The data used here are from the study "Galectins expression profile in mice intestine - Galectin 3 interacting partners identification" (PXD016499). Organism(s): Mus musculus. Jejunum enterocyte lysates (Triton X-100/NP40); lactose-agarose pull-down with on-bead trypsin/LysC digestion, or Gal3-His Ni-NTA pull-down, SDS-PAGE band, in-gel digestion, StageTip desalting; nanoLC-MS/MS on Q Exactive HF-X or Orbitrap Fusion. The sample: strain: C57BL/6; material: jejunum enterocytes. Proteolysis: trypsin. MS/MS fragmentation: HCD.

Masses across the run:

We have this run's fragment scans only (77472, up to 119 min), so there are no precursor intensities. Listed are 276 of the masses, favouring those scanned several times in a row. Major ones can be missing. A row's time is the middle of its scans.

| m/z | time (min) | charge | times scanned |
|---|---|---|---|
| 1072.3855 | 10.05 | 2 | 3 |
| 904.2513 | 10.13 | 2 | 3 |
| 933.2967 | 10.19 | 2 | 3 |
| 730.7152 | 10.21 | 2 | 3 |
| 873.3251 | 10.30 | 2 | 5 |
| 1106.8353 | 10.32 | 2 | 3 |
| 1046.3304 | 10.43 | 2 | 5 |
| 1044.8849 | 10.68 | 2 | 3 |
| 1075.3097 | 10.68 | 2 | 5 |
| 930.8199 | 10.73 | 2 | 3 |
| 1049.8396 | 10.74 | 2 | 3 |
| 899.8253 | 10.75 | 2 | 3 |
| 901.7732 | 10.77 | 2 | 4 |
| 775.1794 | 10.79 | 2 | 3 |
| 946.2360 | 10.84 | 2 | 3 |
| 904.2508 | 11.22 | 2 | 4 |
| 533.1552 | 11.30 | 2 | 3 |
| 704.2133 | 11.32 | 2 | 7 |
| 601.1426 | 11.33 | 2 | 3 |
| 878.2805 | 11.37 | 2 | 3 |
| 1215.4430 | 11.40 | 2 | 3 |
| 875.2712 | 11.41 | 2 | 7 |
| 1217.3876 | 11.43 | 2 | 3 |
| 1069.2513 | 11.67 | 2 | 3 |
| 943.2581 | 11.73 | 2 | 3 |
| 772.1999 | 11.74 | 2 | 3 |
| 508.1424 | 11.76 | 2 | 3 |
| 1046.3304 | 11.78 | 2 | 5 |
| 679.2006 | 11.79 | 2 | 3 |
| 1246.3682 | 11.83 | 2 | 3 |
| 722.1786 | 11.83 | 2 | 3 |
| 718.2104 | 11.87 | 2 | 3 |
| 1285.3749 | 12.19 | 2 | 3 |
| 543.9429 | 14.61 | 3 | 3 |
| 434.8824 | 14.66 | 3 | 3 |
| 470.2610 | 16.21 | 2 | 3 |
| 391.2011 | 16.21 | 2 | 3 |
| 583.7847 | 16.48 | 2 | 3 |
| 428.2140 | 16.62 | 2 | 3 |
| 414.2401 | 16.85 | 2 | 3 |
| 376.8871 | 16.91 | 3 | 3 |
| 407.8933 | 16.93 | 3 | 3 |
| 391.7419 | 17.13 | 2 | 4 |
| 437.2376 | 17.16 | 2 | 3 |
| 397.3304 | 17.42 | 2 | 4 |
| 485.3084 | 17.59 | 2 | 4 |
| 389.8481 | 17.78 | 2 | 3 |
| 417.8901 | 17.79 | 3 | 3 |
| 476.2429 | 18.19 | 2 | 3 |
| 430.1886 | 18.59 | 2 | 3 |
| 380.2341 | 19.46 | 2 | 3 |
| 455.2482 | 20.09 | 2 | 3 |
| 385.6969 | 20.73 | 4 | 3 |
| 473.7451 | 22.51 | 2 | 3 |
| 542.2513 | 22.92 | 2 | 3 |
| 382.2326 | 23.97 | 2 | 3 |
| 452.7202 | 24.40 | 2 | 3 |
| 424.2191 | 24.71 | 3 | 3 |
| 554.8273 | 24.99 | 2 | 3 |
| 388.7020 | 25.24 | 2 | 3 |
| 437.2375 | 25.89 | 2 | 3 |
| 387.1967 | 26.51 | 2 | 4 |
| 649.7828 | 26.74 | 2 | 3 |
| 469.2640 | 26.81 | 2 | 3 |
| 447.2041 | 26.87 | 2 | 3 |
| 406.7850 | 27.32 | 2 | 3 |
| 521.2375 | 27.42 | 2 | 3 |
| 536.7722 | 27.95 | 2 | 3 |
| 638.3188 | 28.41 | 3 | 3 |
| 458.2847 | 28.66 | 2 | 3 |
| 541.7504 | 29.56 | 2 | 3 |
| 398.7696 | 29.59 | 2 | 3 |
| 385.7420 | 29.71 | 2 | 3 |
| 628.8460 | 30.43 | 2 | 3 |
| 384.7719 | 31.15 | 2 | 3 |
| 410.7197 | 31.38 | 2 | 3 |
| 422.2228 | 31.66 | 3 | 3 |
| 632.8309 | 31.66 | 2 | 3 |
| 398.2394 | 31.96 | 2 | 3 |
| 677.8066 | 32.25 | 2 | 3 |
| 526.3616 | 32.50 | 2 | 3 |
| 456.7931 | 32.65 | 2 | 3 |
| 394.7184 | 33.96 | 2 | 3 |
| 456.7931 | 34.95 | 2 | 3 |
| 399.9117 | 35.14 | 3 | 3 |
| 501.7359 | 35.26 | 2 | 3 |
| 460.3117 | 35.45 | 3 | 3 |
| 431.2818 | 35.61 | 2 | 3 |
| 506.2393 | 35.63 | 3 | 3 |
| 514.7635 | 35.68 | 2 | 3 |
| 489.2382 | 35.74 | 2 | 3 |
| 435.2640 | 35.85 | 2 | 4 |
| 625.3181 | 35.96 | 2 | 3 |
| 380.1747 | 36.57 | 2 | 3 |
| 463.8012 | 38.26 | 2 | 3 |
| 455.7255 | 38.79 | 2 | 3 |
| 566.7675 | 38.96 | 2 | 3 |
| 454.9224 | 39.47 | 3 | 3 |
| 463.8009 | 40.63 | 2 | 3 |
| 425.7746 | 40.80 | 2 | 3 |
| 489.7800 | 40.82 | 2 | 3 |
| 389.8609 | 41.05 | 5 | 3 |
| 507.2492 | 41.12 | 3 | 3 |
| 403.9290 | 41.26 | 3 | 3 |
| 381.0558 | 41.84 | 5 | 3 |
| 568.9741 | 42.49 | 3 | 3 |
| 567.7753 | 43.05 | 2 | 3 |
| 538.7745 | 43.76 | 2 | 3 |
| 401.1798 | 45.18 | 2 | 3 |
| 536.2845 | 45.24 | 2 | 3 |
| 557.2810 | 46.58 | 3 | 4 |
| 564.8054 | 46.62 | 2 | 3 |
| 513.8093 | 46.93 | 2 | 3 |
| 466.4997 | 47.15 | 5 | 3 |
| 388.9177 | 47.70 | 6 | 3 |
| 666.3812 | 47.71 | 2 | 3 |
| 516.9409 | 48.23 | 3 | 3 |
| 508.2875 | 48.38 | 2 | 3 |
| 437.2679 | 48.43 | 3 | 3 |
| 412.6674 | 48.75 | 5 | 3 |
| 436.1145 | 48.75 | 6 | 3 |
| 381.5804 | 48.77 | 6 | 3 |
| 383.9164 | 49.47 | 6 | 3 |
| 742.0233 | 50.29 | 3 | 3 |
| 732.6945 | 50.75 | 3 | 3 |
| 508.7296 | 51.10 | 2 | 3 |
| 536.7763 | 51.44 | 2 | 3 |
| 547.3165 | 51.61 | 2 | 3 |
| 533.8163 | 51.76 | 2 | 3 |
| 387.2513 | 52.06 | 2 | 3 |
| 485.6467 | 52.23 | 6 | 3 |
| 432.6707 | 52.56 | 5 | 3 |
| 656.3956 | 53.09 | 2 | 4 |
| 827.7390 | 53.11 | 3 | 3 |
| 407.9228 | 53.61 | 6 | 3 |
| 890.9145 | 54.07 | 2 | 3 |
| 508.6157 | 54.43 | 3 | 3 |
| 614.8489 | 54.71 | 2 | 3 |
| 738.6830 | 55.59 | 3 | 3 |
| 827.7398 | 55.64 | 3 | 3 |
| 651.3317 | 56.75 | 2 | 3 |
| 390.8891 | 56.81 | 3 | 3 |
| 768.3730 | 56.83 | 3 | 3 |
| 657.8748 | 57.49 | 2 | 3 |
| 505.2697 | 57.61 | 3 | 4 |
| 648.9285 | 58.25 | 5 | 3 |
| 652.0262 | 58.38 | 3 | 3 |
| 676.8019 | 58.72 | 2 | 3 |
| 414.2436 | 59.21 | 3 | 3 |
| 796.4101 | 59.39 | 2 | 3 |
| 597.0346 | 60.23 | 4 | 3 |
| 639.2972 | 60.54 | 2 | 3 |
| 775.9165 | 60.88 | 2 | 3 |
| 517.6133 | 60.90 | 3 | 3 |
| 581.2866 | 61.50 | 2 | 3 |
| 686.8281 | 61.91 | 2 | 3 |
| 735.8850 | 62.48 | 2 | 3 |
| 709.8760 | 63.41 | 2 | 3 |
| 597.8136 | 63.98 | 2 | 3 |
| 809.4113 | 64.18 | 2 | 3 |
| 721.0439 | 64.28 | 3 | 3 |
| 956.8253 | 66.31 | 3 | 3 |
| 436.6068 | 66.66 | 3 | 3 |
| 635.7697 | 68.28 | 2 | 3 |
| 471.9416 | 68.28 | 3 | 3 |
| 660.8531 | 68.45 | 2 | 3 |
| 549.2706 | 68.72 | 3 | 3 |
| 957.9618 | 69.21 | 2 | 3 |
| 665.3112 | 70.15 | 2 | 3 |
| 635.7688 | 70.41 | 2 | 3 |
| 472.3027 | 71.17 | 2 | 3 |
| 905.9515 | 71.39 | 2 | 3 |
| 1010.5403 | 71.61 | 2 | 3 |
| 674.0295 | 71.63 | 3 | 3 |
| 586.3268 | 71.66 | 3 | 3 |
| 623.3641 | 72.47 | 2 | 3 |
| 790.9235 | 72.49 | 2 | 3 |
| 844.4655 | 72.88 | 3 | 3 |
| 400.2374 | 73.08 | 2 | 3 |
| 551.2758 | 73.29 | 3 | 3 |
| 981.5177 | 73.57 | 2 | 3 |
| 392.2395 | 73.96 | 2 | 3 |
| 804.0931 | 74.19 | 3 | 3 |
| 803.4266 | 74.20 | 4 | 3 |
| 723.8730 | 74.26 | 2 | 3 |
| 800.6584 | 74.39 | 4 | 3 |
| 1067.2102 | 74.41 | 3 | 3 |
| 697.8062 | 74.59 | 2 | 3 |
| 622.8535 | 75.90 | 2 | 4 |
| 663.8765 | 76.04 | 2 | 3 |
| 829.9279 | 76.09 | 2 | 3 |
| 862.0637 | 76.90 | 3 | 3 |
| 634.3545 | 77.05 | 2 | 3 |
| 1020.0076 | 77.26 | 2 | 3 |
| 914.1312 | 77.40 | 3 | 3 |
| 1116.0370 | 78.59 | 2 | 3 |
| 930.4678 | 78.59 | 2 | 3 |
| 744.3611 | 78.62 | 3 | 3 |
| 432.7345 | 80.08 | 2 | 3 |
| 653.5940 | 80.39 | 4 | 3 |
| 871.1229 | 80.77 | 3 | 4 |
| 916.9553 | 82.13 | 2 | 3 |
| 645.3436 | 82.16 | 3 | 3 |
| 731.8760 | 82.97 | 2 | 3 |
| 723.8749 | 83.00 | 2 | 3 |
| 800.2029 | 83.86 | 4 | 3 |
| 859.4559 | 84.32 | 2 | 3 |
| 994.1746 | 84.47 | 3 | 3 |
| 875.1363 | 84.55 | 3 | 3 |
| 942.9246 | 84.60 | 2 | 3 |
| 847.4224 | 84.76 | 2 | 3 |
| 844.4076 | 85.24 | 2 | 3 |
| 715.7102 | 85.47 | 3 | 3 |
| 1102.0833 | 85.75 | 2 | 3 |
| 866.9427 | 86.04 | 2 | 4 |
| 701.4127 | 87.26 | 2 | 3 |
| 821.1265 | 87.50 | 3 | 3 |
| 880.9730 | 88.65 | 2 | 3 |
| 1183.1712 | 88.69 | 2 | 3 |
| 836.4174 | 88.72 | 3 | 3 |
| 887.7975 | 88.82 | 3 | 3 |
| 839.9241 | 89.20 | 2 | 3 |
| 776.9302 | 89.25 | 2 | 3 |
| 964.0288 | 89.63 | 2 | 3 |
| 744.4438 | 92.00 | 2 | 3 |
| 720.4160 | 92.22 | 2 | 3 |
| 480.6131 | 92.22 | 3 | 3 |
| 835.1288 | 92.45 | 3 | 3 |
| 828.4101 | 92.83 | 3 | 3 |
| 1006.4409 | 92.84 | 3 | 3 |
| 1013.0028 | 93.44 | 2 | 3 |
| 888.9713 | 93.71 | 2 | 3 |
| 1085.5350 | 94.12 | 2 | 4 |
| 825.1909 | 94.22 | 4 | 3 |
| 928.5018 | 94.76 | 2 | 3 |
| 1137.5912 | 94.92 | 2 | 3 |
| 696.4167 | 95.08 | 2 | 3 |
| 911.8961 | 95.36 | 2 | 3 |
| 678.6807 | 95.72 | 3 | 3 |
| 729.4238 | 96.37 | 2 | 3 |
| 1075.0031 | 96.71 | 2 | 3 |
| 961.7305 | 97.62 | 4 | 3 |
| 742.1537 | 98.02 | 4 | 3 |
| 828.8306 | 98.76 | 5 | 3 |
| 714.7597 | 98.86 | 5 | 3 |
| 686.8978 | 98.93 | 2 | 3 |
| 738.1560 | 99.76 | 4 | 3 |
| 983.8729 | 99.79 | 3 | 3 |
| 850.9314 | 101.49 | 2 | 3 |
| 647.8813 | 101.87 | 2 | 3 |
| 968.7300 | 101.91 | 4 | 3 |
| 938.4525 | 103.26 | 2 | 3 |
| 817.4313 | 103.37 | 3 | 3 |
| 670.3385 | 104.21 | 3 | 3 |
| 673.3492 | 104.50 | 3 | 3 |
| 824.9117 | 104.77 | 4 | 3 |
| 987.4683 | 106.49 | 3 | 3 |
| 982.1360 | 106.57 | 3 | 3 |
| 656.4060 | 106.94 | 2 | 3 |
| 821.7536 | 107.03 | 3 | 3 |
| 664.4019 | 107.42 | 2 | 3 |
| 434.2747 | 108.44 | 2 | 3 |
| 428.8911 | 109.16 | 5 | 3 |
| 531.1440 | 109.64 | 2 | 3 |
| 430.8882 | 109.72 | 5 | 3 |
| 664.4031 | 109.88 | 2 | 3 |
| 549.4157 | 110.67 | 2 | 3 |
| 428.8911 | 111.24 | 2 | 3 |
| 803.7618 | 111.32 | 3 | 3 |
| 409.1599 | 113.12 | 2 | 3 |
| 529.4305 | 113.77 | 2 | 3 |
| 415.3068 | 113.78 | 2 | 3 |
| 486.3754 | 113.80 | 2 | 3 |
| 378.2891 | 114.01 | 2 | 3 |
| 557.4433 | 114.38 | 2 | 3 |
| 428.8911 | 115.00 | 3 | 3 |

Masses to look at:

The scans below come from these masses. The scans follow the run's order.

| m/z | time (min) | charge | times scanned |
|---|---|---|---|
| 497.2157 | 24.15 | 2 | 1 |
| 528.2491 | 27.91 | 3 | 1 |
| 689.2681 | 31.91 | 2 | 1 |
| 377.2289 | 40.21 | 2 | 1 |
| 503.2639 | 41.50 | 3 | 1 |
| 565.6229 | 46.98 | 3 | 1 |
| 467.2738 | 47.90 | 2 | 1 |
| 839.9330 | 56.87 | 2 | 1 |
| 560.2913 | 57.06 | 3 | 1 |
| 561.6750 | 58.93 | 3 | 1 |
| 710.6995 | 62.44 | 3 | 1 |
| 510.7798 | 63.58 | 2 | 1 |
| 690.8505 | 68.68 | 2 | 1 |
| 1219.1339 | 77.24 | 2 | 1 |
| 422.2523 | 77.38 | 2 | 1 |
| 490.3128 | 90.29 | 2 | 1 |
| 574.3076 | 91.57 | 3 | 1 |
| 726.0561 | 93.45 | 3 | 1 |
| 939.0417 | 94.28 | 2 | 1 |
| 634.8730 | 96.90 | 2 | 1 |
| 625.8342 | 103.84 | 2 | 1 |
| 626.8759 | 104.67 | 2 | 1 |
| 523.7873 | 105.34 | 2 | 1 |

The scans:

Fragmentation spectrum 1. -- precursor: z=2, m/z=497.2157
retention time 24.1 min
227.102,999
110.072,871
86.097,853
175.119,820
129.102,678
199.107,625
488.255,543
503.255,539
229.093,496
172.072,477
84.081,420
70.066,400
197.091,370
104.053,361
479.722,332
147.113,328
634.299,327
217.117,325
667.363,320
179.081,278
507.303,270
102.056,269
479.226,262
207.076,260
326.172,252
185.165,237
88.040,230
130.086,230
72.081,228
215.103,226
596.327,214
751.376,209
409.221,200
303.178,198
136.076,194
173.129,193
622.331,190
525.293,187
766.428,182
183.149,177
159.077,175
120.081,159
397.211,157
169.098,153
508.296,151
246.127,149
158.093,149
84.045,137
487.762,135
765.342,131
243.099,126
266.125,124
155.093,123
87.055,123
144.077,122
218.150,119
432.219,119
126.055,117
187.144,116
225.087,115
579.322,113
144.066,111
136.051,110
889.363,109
Suggested sequence: NGGMMAEGAR
Chance of being right: 99%
Peak annotations: y1 at 175.119, y5 at 503.255, b3 at 229.093, b2 at 172.072, imm M at 104.053, y6 at 634.299, imm E at 102.056, y3 at 303.178, y1-NH3 at 158.093, imm E-H2O at 84.045, y7 at 765.342, a1 at 87.055, a2 at 144.077, y4 at 432.219

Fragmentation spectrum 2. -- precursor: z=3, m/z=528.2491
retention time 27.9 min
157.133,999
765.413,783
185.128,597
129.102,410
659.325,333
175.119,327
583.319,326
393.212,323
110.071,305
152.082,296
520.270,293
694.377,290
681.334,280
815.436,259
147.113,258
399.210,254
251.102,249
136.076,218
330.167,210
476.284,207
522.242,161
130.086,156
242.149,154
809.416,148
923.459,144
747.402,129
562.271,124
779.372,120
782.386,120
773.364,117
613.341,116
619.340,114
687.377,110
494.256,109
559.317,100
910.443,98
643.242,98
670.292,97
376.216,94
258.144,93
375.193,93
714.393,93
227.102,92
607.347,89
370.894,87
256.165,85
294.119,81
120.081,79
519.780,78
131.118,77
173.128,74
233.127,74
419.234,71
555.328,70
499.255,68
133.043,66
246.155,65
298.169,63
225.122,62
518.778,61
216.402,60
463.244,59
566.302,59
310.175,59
Suggested sequence: (ac)-HNYEGPETHTSLR
Chance of being right: 65%
Peak annotations: y1 at 175.119, imm H at 110.071, a1 at 152.082, imm Y at 136.076, y4 at 476.284, precursor-H2O³⁺ at 522.242, y8-NH3 at 923.459, y5 at 613.341, b5 at 643.242, y6 at 714.393, b2 at 294.119, y9²⁺ at 499.255, y5-H2O²⁺ at 298.169

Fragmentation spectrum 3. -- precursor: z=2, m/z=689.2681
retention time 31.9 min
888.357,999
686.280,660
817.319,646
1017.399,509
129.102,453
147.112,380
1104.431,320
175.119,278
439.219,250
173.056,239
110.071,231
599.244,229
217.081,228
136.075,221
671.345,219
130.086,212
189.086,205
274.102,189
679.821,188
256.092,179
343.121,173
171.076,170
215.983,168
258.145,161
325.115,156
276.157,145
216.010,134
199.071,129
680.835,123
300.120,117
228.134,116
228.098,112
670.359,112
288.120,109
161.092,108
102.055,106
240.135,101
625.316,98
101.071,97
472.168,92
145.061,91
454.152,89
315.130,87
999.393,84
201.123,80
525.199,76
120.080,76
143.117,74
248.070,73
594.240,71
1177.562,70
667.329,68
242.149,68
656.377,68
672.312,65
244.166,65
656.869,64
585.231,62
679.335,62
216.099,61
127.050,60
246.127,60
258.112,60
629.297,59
Suggested sequence: GDTSEAMSC(cam)YEK
Chance of being right: 99%
Peak annotations: y7 at 888.357, y5 at 686.280, y6 at 817.319, y8 at 1017.399, y1-H2O at 129.102, y1 at 147.112, y9 at 1104.431, y3 at 439.219, b2 at 173.056, y4 at 599.244, DT internal at 217.081, imm Y at 136.075, y1-NH3 at 130.086, TS internal at 189.086, b3 at 274.102, b3-H2O at 256.092, b4-H2O at 343.121, TS-H2O internal at 171.076, y2-H2O at 258.145, y2 at 276.157, DT-H2O internal at 199.071, SEA internal at 288.120, TS-CO internal at 161.092, imm E at 102.055, b5-H2O at 472.168, a2 at 145.061, y8-H2O at 999.393, SC(cam) internal at 248.070, y10-H2O²⁺ at 594.240

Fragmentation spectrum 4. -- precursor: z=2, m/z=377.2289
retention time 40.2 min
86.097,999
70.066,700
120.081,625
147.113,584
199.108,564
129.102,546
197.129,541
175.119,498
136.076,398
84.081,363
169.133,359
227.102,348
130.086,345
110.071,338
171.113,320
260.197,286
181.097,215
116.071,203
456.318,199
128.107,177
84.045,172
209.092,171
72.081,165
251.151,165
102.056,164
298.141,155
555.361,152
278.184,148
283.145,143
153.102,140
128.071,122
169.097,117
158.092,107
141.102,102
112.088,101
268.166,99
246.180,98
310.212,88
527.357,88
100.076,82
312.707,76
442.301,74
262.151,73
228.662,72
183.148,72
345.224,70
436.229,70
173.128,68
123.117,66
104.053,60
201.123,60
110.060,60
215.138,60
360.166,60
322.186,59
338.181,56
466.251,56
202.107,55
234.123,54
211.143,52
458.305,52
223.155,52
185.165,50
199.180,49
Suggested sequence: (+26)-EAAPVIK
Chance of being right: 70%
Peak annotations: imm L/I at 86.097, imm P at 70.066, y1 at 147.113, a2 at 199.108, y1-H2O at 129.102, imm K-NH3 at 84.081, b2 at 227.102, y1-NH3 at 130.086, y2 at 260.197, y4 at 456.318, imm E-H2O at 84.045, b2-H2O at 209.092, imm V at 72.081, imm E at 102.056, b3 at 298.141, a1 at 128.071, APV internal at 268.166, PVI internal at 310.212, y5 at 527.357, y4²⁺ at 228.662

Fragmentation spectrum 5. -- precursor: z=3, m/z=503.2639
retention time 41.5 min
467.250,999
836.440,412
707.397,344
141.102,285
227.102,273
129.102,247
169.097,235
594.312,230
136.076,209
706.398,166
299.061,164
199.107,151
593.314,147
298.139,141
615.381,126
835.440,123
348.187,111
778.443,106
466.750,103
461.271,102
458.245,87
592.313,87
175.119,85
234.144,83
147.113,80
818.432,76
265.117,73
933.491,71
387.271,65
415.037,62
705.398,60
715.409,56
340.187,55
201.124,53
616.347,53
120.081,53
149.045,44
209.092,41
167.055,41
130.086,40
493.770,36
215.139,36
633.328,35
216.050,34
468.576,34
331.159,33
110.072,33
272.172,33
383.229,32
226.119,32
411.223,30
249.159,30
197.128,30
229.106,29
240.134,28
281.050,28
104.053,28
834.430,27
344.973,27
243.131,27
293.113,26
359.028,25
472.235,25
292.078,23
Suggested sequence: WYRAPEIMLNSK
Chance of being right: 90%
Peak annotations: y1-H2O at 129.102, imm Y at 136.076, y3 at 348.187, y4 at 461.271, y5 at 592.313, y2 at 234.144, y1 at 147.113, y6 at 705.398, y1-NH3 at 130.086, y3-NH3 at 331.159, imm M at 104.053, y7 at 834.430

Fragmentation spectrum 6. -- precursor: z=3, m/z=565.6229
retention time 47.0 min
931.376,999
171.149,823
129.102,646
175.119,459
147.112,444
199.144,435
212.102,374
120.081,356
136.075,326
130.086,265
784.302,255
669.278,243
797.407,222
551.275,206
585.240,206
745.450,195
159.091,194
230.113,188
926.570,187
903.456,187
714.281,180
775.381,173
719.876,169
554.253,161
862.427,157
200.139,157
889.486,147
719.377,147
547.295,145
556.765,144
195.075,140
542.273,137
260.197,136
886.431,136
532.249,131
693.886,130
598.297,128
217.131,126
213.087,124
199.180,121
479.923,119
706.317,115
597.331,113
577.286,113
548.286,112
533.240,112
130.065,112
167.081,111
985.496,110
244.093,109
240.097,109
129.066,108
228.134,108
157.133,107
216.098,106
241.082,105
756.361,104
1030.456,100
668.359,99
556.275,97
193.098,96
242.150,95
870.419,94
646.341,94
Suggested sequence: QEPNLQVDHM(ox)NLLK
Chance of being right: 90%
Peak annotations: y1-H2O at 129.102, y1 at 147.112, y1-NH3 at 130.086, a2 at 230.113, y13-NH3²⁺ at 775.381, y12²⁺+i at 719.876, y12²⁺ at 719.377, y2 at 260.197, y7 at 886.431, y12³⁺ at 479.923, y9-H2O²⁺ at 548.286, y8 at 985.496, b2-H2O at 240.097, b2-NH3 at 241.082

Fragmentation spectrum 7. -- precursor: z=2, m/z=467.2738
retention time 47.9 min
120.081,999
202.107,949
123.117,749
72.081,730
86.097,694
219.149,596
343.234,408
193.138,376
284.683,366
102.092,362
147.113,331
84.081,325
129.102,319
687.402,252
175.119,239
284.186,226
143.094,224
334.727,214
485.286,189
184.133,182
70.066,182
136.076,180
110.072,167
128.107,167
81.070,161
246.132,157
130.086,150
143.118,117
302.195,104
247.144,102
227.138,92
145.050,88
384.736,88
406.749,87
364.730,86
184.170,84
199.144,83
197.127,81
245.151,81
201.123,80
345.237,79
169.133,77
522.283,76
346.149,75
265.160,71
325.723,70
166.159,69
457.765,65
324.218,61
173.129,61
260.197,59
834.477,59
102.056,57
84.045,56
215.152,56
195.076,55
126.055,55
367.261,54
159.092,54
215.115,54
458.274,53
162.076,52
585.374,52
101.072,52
Suggested sequence: VFGSSLPVK
Chance of being right: 99%
Peak annotations: imm F at 120.081, imm V at 72.081, imm L/I at 86.097, a2 at 219.149, y3 at 343.234, y1 at 147.113, imm K-NH3 at 84.081, y1-H2O at 129.102, y7 at 687.402, imm P at 70.066, y1-NH3 at 130.086, b2 at 247.144, y8 at 834.477

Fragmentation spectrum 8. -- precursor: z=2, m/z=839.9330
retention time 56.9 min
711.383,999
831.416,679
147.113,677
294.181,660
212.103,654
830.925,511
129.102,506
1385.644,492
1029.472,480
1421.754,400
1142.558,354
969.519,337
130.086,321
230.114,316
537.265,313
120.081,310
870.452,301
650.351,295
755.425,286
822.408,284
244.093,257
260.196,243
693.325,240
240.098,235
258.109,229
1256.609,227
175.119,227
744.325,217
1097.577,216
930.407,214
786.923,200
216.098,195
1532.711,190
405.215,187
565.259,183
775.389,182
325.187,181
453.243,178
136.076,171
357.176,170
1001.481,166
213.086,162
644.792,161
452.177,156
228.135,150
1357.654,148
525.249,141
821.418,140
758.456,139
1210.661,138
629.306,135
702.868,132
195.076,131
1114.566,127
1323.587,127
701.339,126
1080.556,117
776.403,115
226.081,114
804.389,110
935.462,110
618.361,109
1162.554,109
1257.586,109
Against scan 6, the neutral mass is about 16.00 Da lighter. The peaks in common include scan 6's y1 and y2. Shifted by that mass, divided by the ion's charge: scan 6's y7 to 870.452, y8 to 969.519, y12²⁺ to 711.383.
Suggested sequence: QEPNLQVDHMNLLK
Chance of being right: 99%
Peak annotations: y12²⁺ at 711.383, precursor-NH3²⁺ at 831.416, y1 at 147.113, PN internal at 212.103, precursor-H2O²⁺ at 830.925, y1-H2O at 129.102, y12 at 1421.754, y8 at 969.519, y1-NH3 at 130.086, a2 at 230.114, y7 at 870.452, y6 at 755.425, y2 at 260.196, b6-NH3 at 693.325, b2-H2O at 240.098, b2 at 258.109, y9 at 1097.577, b5-NH3 at 565.259, PNL internal at 325.187, PNLQ internal at 453.243, b11-H2O²⁺ at 644.792, b4-NH3 at 452.177, NL internal at 228.135, y10 at 1210.661, y12-NH3²⁺ at 702.868, b12-H2O²⁺ at 701.339, y9-NH3 at 1080.556, y5 at 618.361
Looks chimeric with: SQQERDWVLNEFK [z=2] - b2 at 216.098, y2 at 294.181, y4 at 537.265, y5 at 650.351, b6 at 744.325, b7 at 930.407, b8 at 1029.472, b9 at 1142.558, b10 at 1256.609, b11 at 1385.644, b12 at 1532.711

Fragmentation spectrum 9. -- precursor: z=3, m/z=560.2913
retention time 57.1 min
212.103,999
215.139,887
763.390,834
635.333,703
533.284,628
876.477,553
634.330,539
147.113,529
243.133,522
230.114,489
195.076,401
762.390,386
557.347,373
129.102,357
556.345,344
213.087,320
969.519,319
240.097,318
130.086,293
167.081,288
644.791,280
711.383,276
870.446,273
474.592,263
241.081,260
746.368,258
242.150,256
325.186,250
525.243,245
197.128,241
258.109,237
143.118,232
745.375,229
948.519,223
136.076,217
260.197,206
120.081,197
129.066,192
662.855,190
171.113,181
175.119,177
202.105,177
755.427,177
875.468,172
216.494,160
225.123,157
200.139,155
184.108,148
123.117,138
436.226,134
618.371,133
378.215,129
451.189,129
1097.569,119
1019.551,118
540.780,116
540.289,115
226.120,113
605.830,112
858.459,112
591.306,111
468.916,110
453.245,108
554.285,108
Same neutral mass as scan 8, at another charge and at about the same time. The peaks in common include scan 8's b2, y1, y2, y6, y7, y8, y9 and y12²⁺.
Suggested sequence: QEPNLQVDHMNLLK
Chance of being right: 99%
Peak annotations: y1 at 147.113, a2 at 230.114, y1-H2O at 129.102, y8 at 969.519, b2-H2O at 240.097, y1-NH3 at 130.086, b11-H2O²⁺ at 644.791, y12²⁺ at 711.383, y7 at 870.446, y12³⁺ at 474.592, b2-NH3 at 241.081, PNL internal at 325.186, b2 at 258.109, y2 at 260.197, y11²⁺ at 662.855, y6 at 755.427, y6²⁺ at 378.215, b4-H2O at 451.189, y9 at 1097.569, y9-NH3²⁺ at 540.780, y9-H2O²⁺ at 540.289, y10²⁺ at 605.830, PNLQ internal at 453.245, precursor-H2O³⁺ at 554.285

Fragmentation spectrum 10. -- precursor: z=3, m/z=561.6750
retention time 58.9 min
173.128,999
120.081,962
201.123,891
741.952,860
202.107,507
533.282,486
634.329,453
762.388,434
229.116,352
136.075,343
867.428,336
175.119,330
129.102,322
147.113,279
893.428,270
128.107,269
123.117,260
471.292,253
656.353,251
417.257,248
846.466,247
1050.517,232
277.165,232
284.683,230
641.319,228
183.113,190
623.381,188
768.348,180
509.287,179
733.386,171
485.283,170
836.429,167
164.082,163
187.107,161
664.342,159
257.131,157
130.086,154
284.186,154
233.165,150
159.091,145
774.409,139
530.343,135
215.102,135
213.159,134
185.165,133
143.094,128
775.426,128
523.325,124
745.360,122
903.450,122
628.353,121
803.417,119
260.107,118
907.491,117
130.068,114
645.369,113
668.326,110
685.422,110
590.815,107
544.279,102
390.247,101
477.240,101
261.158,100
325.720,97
Suggested sequence: SIYVRFPLLRPPPK
Chance of being right: 60%
Peak annotations: a2 at 173.128, imm F at 120.081, b2 at 201.123, y12²⁺ at 741.952, imm Y at 136.075, y1-H2O at 129.102, y1 at 147.113, b7-NH3 at 846.466, b2-H2O at 183.113, b10²⁺ at 623.381, y1-NH3 at 130.086
Looks chimeric with: VTM(ox)WVFEEDIGGRK [z=3] - y4 at 417.257, y5 at 530.343, y6 at 645.369, y7 at 774.409, y8 at 903.450, y9 at 1050.517

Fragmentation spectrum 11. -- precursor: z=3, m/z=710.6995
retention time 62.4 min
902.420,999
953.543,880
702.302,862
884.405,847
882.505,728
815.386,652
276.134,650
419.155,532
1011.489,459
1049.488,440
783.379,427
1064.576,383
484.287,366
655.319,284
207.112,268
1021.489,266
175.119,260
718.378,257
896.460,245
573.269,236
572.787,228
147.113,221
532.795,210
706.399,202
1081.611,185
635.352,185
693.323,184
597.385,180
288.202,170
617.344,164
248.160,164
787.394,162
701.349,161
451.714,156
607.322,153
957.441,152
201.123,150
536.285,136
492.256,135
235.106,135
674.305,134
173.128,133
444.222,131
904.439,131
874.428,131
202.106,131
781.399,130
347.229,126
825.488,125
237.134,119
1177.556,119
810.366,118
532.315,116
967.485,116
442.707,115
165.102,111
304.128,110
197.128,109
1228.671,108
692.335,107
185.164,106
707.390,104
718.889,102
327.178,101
Suggested sequence: ARTDEELSFQAGDLLHVTK
Chance of being right: 99%
Peak annotations: b8 at 902.420, y9 at 953.543, b6 at 702.302, b8-H2O at 884.405, y8 at 882.505, b7 at 815.386, FQ internal at 276.134, b9 at 1049.488, y10-NH3 at 1064.576, y4 at 484.287, SF-CO internal at 207.112, a9 at 1021.489, b5 at 573.269, y1 at 147.113, y10-NH3²⁺ at 532.795, y10 at 1081.611, y2 at 248.160, a7 at 787.394, b8²⁺ at 451.714, LS internal at 201.123, SF internal at 235.106, LS-CO internal at 173.128, b4 at 444.222, a8 at 874.428, y3 at 347.229, y7 at 825.488, HV internal at 237.134, b10 at 1177.556, b8-H2O²⁺ at 442.707, b3²⁺ at 165.102, y11 at 1228.671

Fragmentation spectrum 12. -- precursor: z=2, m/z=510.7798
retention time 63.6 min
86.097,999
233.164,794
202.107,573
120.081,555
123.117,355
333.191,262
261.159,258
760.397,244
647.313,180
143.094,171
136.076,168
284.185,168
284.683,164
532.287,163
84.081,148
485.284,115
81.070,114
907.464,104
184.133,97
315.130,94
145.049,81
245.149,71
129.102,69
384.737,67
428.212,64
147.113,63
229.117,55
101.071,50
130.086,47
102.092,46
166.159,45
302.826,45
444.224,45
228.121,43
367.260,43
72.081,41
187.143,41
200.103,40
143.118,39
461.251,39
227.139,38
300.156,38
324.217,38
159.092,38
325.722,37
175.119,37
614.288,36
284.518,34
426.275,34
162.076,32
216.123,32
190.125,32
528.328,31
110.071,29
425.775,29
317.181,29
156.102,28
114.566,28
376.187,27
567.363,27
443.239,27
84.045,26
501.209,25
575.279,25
Suggested sequence: IFIDAQWK
Chance of being right: 99%
Peak annotations: imm L/I at 86.097, a2 at 233.164, imm F at 120.081, y2 at 333.191, b2 at 261.159, y6 at 760.397, y5 at 647.313, y4 at 532.287, imm K-NH3 at 84.081, y7 at 907.464, DAQ internal at 315.130, y1-H2O at 129.102, IDAQ internal at 428.212, y1 at 147.113, ID internal at 229.117, imm Q at 101.071, y1-NH3 at 130.086, y3-NH3 at 444.224, AQ internal at 200.103, y3 at 461.251, IDA internal at 300.156, imm W at 159.092, FID internal at 376.187, y3-H2O at 443.239, imm Q-NH3 at 84.045, DAQW internal at 501.209

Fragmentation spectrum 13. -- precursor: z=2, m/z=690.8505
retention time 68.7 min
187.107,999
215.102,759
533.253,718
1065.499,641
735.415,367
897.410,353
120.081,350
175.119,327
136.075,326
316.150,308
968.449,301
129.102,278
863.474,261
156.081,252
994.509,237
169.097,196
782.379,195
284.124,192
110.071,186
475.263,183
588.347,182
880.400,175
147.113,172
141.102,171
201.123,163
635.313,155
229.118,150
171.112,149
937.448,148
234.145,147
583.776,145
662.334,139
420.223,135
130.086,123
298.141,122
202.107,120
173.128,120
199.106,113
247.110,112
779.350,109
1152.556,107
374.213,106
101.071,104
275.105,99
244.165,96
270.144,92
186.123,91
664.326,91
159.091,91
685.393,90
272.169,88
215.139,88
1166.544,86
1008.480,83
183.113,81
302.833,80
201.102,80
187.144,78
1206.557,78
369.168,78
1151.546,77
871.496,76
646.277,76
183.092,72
Suggested sequence: LDSAMQFLTAQR
Chance of being right: 99%
Peak annotations: y6 at 735.415, imm F at 120.081, y1 at 175.119, b3 at 316.150, y7 at 863.474, y8 at 994.509, y4 at 475.263, y5 at 588.347, a2 at 201.123, b2 at 229.118, b3-H2O at 298.141, y3 at 374.213, imm Q at 101.071

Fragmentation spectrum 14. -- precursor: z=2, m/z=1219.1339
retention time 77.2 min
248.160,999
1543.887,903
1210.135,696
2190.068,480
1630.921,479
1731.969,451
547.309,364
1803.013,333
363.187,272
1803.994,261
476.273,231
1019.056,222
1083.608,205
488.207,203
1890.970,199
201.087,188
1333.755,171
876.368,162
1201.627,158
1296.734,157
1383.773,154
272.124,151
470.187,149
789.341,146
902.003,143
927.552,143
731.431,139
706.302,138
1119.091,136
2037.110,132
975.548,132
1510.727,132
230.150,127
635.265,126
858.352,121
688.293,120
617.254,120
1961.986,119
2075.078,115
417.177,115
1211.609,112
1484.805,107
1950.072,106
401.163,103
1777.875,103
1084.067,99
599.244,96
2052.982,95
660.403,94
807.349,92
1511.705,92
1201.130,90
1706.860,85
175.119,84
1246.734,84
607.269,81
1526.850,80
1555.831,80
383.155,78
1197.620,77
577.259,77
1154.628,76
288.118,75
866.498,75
Suggested sequence: EAAESFATSPLSYRPVAIALDTK
Chance of being right: 99%
Peak annotations: y2 at 248.160, y14 at 1543.887, precursor-H2O²⁺ at 1210.135, b21 at 2190.068, y15 at 1630.921, y16 at 1731.969, y5 at 547.309, y17 at 1803.013, y3 at 363.187, y4 at 476.273, y19²⁺ at 1019.056, b5 at 488.207, b18 at 1890.970, b2 at 201.087, y12 at 1333.755, b9-H2O at 876.368, b3 at 272.124, b5-H2O at 470.187, b8-H2O at 789.341, y17²⁺ at 902.003, y9 at 927.552, y7 at 731.431, b7 at 706.302, y21²⁺ at 1119.091, y19 at 2037.110, y18²⁺ at 975.548, b14 at 1510.727, y2-H2O at 230.150, b6 at 635.265, b7-H2O at 688.293, b6-H2O at 617.254, b19 at 1961.986, b20 at 2075.078, y18 at 1950.072, b4 at 401.163, b17 at 1777.875, y6 at 660.403, b8 at 807.349, b16 at 1706.860, y11 at 1246.734, a6 at 607.269, y14-NH3 at 1526.850, b4-H2O at 383.155, y22²⁺ at 1154.628, AES internal at 288.118, y16²⁺ at 866.498

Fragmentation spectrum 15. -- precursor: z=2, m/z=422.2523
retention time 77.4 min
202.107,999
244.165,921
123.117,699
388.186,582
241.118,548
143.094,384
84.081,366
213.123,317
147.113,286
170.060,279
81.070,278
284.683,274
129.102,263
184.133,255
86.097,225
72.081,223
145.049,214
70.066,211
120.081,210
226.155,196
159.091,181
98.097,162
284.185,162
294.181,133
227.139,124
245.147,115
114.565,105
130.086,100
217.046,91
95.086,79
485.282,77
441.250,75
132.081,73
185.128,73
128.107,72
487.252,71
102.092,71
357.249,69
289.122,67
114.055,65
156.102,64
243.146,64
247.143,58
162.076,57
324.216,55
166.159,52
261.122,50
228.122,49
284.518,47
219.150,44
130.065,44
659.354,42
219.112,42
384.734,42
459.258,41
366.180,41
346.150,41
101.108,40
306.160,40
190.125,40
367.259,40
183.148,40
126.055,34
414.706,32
Suggested sequence: (+26)-VDFVIPK
Chance of being right: 90%
Peak annotations: y2 at 244.165, b3 at 388.186, b2 at 241.118, imm K-NH3 at 84.081, a2 at 213.123, y1 at 147.113, y1-H2O at 129.102, imm L/I at 86.097, imm V at 72.081, imm P at 70.066, imm F at 120.081, y2-H2O at 226.155, a1 at 98.097, y2-NH3 at 227.139, y1-NH3 at 130.086, b4 at 487.252, y3 at 357.249, a4 at 459.258, imm K at 101.108

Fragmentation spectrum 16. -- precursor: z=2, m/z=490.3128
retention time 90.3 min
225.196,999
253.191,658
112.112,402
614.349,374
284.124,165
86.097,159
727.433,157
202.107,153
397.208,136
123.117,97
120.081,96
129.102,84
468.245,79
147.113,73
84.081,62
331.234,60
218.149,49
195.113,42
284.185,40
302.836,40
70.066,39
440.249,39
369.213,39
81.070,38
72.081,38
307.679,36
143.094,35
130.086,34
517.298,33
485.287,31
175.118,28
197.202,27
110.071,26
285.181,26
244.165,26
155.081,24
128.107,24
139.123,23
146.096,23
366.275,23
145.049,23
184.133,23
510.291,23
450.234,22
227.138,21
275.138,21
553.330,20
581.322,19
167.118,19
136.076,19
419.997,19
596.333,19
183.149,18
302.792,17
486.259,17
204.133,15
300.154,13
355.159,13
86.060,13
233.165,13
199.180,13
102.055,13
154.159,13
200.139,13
Suggested sequence: no confident match

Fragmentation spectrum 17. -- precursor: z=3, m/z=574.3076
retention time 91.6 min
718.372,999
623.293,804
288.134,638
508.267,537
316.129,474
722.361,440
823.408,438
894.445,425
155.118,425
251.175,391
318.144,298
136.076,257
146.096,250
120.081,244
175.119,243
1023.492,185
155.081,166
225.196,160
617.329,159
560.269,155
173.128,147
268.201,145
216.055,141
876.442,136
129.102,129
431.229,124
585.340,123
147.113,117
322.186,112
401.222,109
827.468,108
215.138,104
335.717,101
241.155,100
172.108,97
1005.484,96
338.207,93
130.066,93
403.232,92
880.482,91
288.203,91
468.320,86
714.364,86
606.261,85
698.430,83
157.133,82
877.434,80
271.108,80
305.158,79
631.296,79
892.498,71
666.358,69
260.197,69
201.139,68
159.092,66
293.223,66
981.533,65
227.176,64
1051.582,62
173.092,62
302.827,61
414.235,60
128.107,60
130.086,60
Suggested sequence: (+26)-LKPGYLEATVDWFR
Chance of being right: 75%
Peak annotations: y4 at 623.293, y3 at 508.267, y5 at 722.361, y6 at 823.408, y7 at 894.445, b2-NH3 at 251.175, PGY internal at 318.144, imm Y at 136.076, imm F at 120.081, y1 at 175.119, y8 at 1023.492, PG internal at 155.081, y9-NH3²⁺ at 560.269, b2 at 268.201, y7-H2O at 876.442, PGYL internal at 431.229, b5 at 585.340, y2 at 322.186, b7 at 827.468, y8-H2O at 1005.484, b8-H2O at 880.482, y4-NH3 at 606.261, b6 at 698.430, y2-NH3 at 305.158, imm W at 159.092, b9-H2O at 981.533, AT internal at 173.092, b7²⁺ at 414.235

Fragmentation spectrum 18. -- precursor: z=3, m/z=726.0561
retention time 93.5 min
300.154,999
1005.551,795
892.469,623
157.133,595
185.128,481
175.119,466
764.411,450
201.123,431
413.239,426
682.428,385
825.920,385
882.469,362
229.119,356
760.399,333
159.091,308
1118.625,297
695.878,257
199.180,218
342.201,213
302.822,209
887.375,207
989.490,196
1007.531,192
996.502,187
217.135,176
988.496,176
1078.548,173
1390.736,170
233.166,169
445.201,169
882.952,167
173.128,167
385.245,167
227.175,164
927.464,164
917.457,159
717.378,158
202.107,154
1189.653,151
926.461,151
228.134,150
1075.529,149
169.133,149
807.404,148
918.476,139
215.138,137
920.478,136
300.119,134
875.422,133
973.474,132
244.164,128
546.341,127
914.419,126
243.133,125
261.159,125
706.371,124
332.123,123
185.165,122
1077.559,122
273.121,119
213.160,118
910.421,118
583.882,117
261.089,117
Suggested sequence: ALDLLMESNAIIQSMAAKTR
Chance of being right: 99%
Peak annotations: b3 at 300.154, y9 at 1005.551, y8 at 892.469, a2 at 157.133, b2 at 185.128, y1 at 175.119, y7 at 764.411, LD-CO internal at 201.123, b4 at 413.239, y15²⁺ at 825.920, y16²⁺ at 882.469, LD internal at 229.119, y14²⁺ at 760.399, y10 at 1118.625, y13²⁺ at 695.878, LL-CO internal at 199.180, LDL internal at 342.201, y18²⁺ at 996.502, y13 at 1390.736, a4 at 385.245, LL internal at 227.175, y11 at 1189.653, y5 at 546.341, SNA internal at 273.121, ME internal at 261.089

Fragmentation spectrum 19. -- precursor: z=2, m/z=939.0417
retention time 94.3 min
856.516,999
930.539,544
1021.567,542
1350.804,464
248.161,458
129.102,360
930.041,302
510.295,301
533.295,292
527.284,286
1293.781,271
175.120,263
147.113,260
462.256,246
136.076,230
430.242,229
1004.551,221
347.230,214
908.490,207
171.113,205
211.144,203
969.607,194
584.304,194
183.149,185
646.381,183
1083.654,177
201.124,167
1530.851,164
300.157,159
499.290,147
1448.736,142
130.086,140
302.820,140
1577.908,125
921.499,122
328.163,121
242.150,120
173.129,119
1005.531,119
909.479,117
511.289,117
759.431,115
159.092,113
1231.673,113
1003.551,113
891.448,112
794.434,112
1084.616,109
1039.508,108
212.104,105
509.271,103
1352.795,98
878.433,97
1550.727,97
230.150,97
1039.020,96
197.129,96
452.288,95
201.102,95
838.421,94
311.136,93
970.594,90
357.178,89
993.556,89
Suggested sequence: (ac)-KEGGLGPLNIPLLADVTK
Chance of being right: 85%
Peak annotations: y8 at 856.516, precursor-NH3²⁺ at 930.539, b10 at 1021.567, y13 at 1350.804, y2 at 248.161, y1-H2O at 129.102, precursor-H2O²⁺ at 930.041, PLLAD internal at 510.295, y5 at 533.295, b5 at 527.284, y12 at 1293.781, y1 at 147.113, y4 at 462.256, b10-NH3 at 1004.551, y3 at 347.230, b9 at 908.490, b1 at 171.113, PL internal at 211.144, y9 at 969.607, b6 at 584.304, PL-CO internal at 183.149, y6 at 646.381, y10 at 1083.654, VT internal at 201.124, b15 at 1530.851, b2 at 300.157, a5 at 499.290, y1-NH3 at 130.086, VT-CO internal at 173.129, b10²⁺ at 511.289, b10-H2O at 1003.551, b9-NH3 at 891.448, b8 at 794.434, b5-H2O at 509.271, y2-H2O at 230.150, b3 at 357.178

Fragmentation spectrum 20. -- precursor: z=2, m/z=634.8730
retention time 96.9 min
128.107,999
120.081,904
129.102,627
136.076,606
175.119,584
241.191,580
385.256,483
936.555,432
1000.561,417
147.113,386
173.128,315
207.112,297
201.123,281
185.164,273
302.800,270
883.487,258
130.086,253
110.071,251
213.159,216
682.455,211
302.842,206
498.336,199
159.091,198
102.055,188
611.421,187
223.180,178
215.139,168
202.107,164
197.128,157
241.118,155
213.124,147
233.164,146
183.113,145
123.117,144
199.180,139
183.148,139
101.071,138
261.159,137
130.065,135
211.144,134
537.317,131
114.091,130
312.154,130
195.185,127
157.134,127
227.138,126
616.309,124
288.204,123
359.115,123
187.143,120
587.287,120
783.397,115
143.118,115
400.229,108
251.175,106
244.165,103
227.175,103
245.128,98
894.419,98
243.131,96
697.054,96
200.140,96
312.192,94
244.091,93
Suggested sequence: (ac)-LIGNM(ox)ALLPLR
Chance of being right: 85%
Peak annotations: a1 at 128.107, y1 at 175.119, a2 at 241.191, y3 at 385.256, y9 at 1000.561, y6 at 682.455, y4 at 498.336, y5 at 611.421, y2 at 288.204, b5 at 587.287, b2-H2O at 251.175

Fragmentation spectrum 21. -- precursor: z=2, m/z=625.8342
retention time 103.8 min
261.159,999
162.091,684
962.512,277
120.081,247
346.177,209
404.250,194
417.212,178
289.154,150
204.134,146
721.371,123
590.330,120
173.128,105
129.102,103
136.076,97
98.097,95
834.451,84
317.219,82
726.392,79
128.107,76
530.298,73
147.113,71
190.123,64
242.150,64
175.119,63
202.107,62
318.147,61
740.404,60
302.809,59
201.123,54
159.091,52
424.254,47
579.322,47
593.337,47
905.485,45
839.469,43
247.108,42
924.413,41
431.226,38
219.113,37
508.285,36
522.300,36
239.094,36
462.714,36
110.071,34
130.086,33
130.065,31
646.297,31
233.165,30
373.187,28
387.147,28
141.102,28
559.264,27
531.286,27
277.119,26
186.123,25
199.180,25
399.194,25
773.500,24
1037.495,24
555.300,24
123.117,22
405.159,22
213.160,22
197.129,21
Suggested sequence: (+26)-VYGALMWSLGK
Chance of being right: 90%
Peak annotations: a2 at 261.159, y9 at 962.512, b3 at 346.177, y4 at 404.250, b4 at 417.212, b2 at 289.154, y2 at 204.134, y6 at 721.371, y5 at 590.330, SL-CO internal at 173.128, y1-H2O at 129.102, imm Y at 136.076, a1 at 98.097, y7 at 834.451, y3 at 317.219, b5 at 530.298, y1 at 147.113, GAL internal at 242.150, SL internal at 201.123, imm W at 159.091, y8 at 905.485, y1-NH3 at 130.086, GALM internal at 373.187, MWS-H2O internal at 387.147, y2-H2O at 186.123, MWS internal at 405.159

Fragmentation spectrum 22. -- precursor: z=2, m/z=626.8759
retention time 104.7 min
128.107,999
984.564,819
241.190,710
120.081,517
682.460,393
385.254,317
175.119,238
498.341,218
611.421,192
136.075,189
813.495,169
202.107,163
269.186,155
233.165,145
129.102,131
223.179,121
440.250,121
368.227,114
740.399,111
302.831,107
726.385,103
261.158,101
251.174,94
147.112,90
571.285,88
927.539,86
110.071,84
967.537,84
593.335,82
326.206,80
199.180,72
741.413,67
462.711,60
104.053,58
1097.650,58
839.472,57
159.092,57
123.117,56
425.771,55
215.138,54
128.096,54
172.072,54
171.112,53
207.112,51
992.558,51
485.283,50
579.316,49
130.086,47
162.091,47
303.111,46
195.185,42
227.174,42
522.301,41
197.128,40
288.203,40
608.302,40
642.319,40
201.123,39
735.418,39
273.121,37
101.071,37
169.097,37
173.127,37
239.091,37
Relative to scan 20, this peptide measures about 15.99 Da lighter. Shared peaks include scan 20's y1, y2, y3, y4, y5 and y6. Shifted by that mass: scan 20's b5 to 571.285, y9 to 984.564.
Suggested sequence: (ac)-LIGNMALLPLR
Chance of being right: 85%
Peak annotations: a1 at 128.107, y9 at 984.564, a2 at 241.190, y6 at 682.460, y3 at 385.254, y1 at 175.119, y4 at 498.341, y5 at 611.421, y7 at 813.495, b2 at 269.186, b4 at 440.250, y3-NH3 at 368.227, b2-H2O at 251.174, b5 at 571.285, y8 at 927.539, y9-NH3 at 967.537, b3 at 326.206, LL-CO internal at 199.180, imm M at 104.053, y10 at 1097.650, GN internal at 172.072, IG internal at 171.112, GNM internal at 303.111, LL internal at 227.174, y2 at 288.203, b6 at 642.319

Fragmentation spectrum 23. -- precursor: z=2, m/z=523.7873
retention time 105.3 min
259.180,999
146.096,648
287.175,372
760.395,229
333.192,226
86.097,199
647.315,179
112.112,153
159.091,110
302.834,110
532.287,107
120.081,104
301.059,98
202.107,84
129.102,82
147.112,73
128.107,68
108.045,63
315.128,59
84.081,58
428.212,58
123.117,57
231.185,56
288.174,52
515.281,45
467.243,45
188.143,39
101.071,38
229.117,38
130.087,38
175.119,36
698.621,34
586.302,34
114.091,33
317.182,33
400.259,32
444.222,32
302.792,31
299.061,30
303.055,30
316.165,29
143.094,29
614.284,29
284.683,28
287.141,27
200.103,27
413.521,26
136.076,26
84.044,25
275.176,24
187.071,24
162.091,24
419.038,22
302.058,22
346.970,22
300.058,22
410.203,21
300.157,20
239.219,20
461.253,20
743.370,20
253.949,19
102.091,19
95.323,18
Against scan 12, this peptide measures about 26.01 Da heavier. The peaks in common include that scan's y1, y2, y3, y4, y5 and y6. Shifted by that mass: scan 12's b2 to 287.175.
Suggested sequence: (+26)-IFIDAQWK
Chance of being right: 70%
Peak annotations: a2 at 259.180, b2 at 287.175, y6 at 760.395, y2 at 333.192, imm L/I at 86.097, y5 at 647.315, a1 at 112.112, imm W at 159.091, y4 at 532.287, imm F at 120.081, y1-H2O at 129.102, y1 at 147.112, DAQ internal at 315.128, imm K-NH3 at 84.081, IDAQ internal at 428.212, b4 at 515.281, imm Q at 101.071, ID internal at 229.117, y1-NH3 at 130.087, b3 at 400.259, y3-NH3 at 444.222, y2-NH3 at 316.165, AQ internal at 200.103, imm Q-NH3 at 84.044, DA internal at 187.071, IDA internal at 300.157, y3 at 461.253, y6-NH3 at 743.370

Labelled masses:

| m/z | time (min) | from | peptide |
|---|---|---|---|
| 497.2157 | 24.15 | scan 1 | NGGMMAEGAR |
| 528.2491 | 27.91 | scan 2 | (ac)-HNYEGPETHTSLR (uncertain) |
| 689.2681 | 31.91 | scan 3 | GDTSEAMSC(cam)YEK |
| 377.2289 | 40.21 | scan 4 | (+26)-EAAPVIK (uncertain) |
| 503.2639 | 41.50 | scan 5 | WYRAPEIMLNSK |
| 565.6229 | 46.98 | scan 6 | QEPNLQVDHM(ox)NLLK |
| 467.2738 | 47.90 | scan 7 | VFGSSLPVK |
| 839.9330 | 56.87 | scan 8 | QEPNLQVDHMNLLK |
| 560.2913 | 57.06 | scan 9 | QEPNLQVDHMNLLK |
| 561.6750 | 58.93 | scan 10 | SIYVRFPLLRPPPK (uncertain) |
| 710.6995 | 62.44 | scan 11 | ARTDEELSFQAGDLLHVTK |
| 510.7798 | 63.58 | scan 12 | IFIDAQWK |
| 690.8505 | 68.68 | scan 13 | LDSAMQFLTAQR |
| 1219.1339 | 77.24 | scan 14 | EAAESFATSPLSYRPVAIALDTK |
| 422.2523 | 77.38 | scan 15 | (+26)-VDFVIPK |
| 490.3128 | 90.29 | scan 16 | unknown |
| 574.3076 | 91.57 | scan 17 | (+26)-LKPGYLEATVDWFR (uncertain) |
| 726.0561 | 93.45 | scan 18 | ALDLLMESNAIIQSMAAKTR |
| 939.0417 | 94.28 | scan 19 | (ac)-KEGGLGPLNIPLLADVTK |
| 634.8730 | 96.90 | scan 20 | (ac)-LIGNM(ox)ALLPLR |
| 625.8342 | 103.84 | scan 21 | (+26)-VYGALMWSLGK |
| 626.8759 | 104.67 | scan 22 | (ac)-LIGNMALLPLR |
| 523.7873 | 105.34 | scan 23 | (+26)-IFIDAQWK (uncertain) |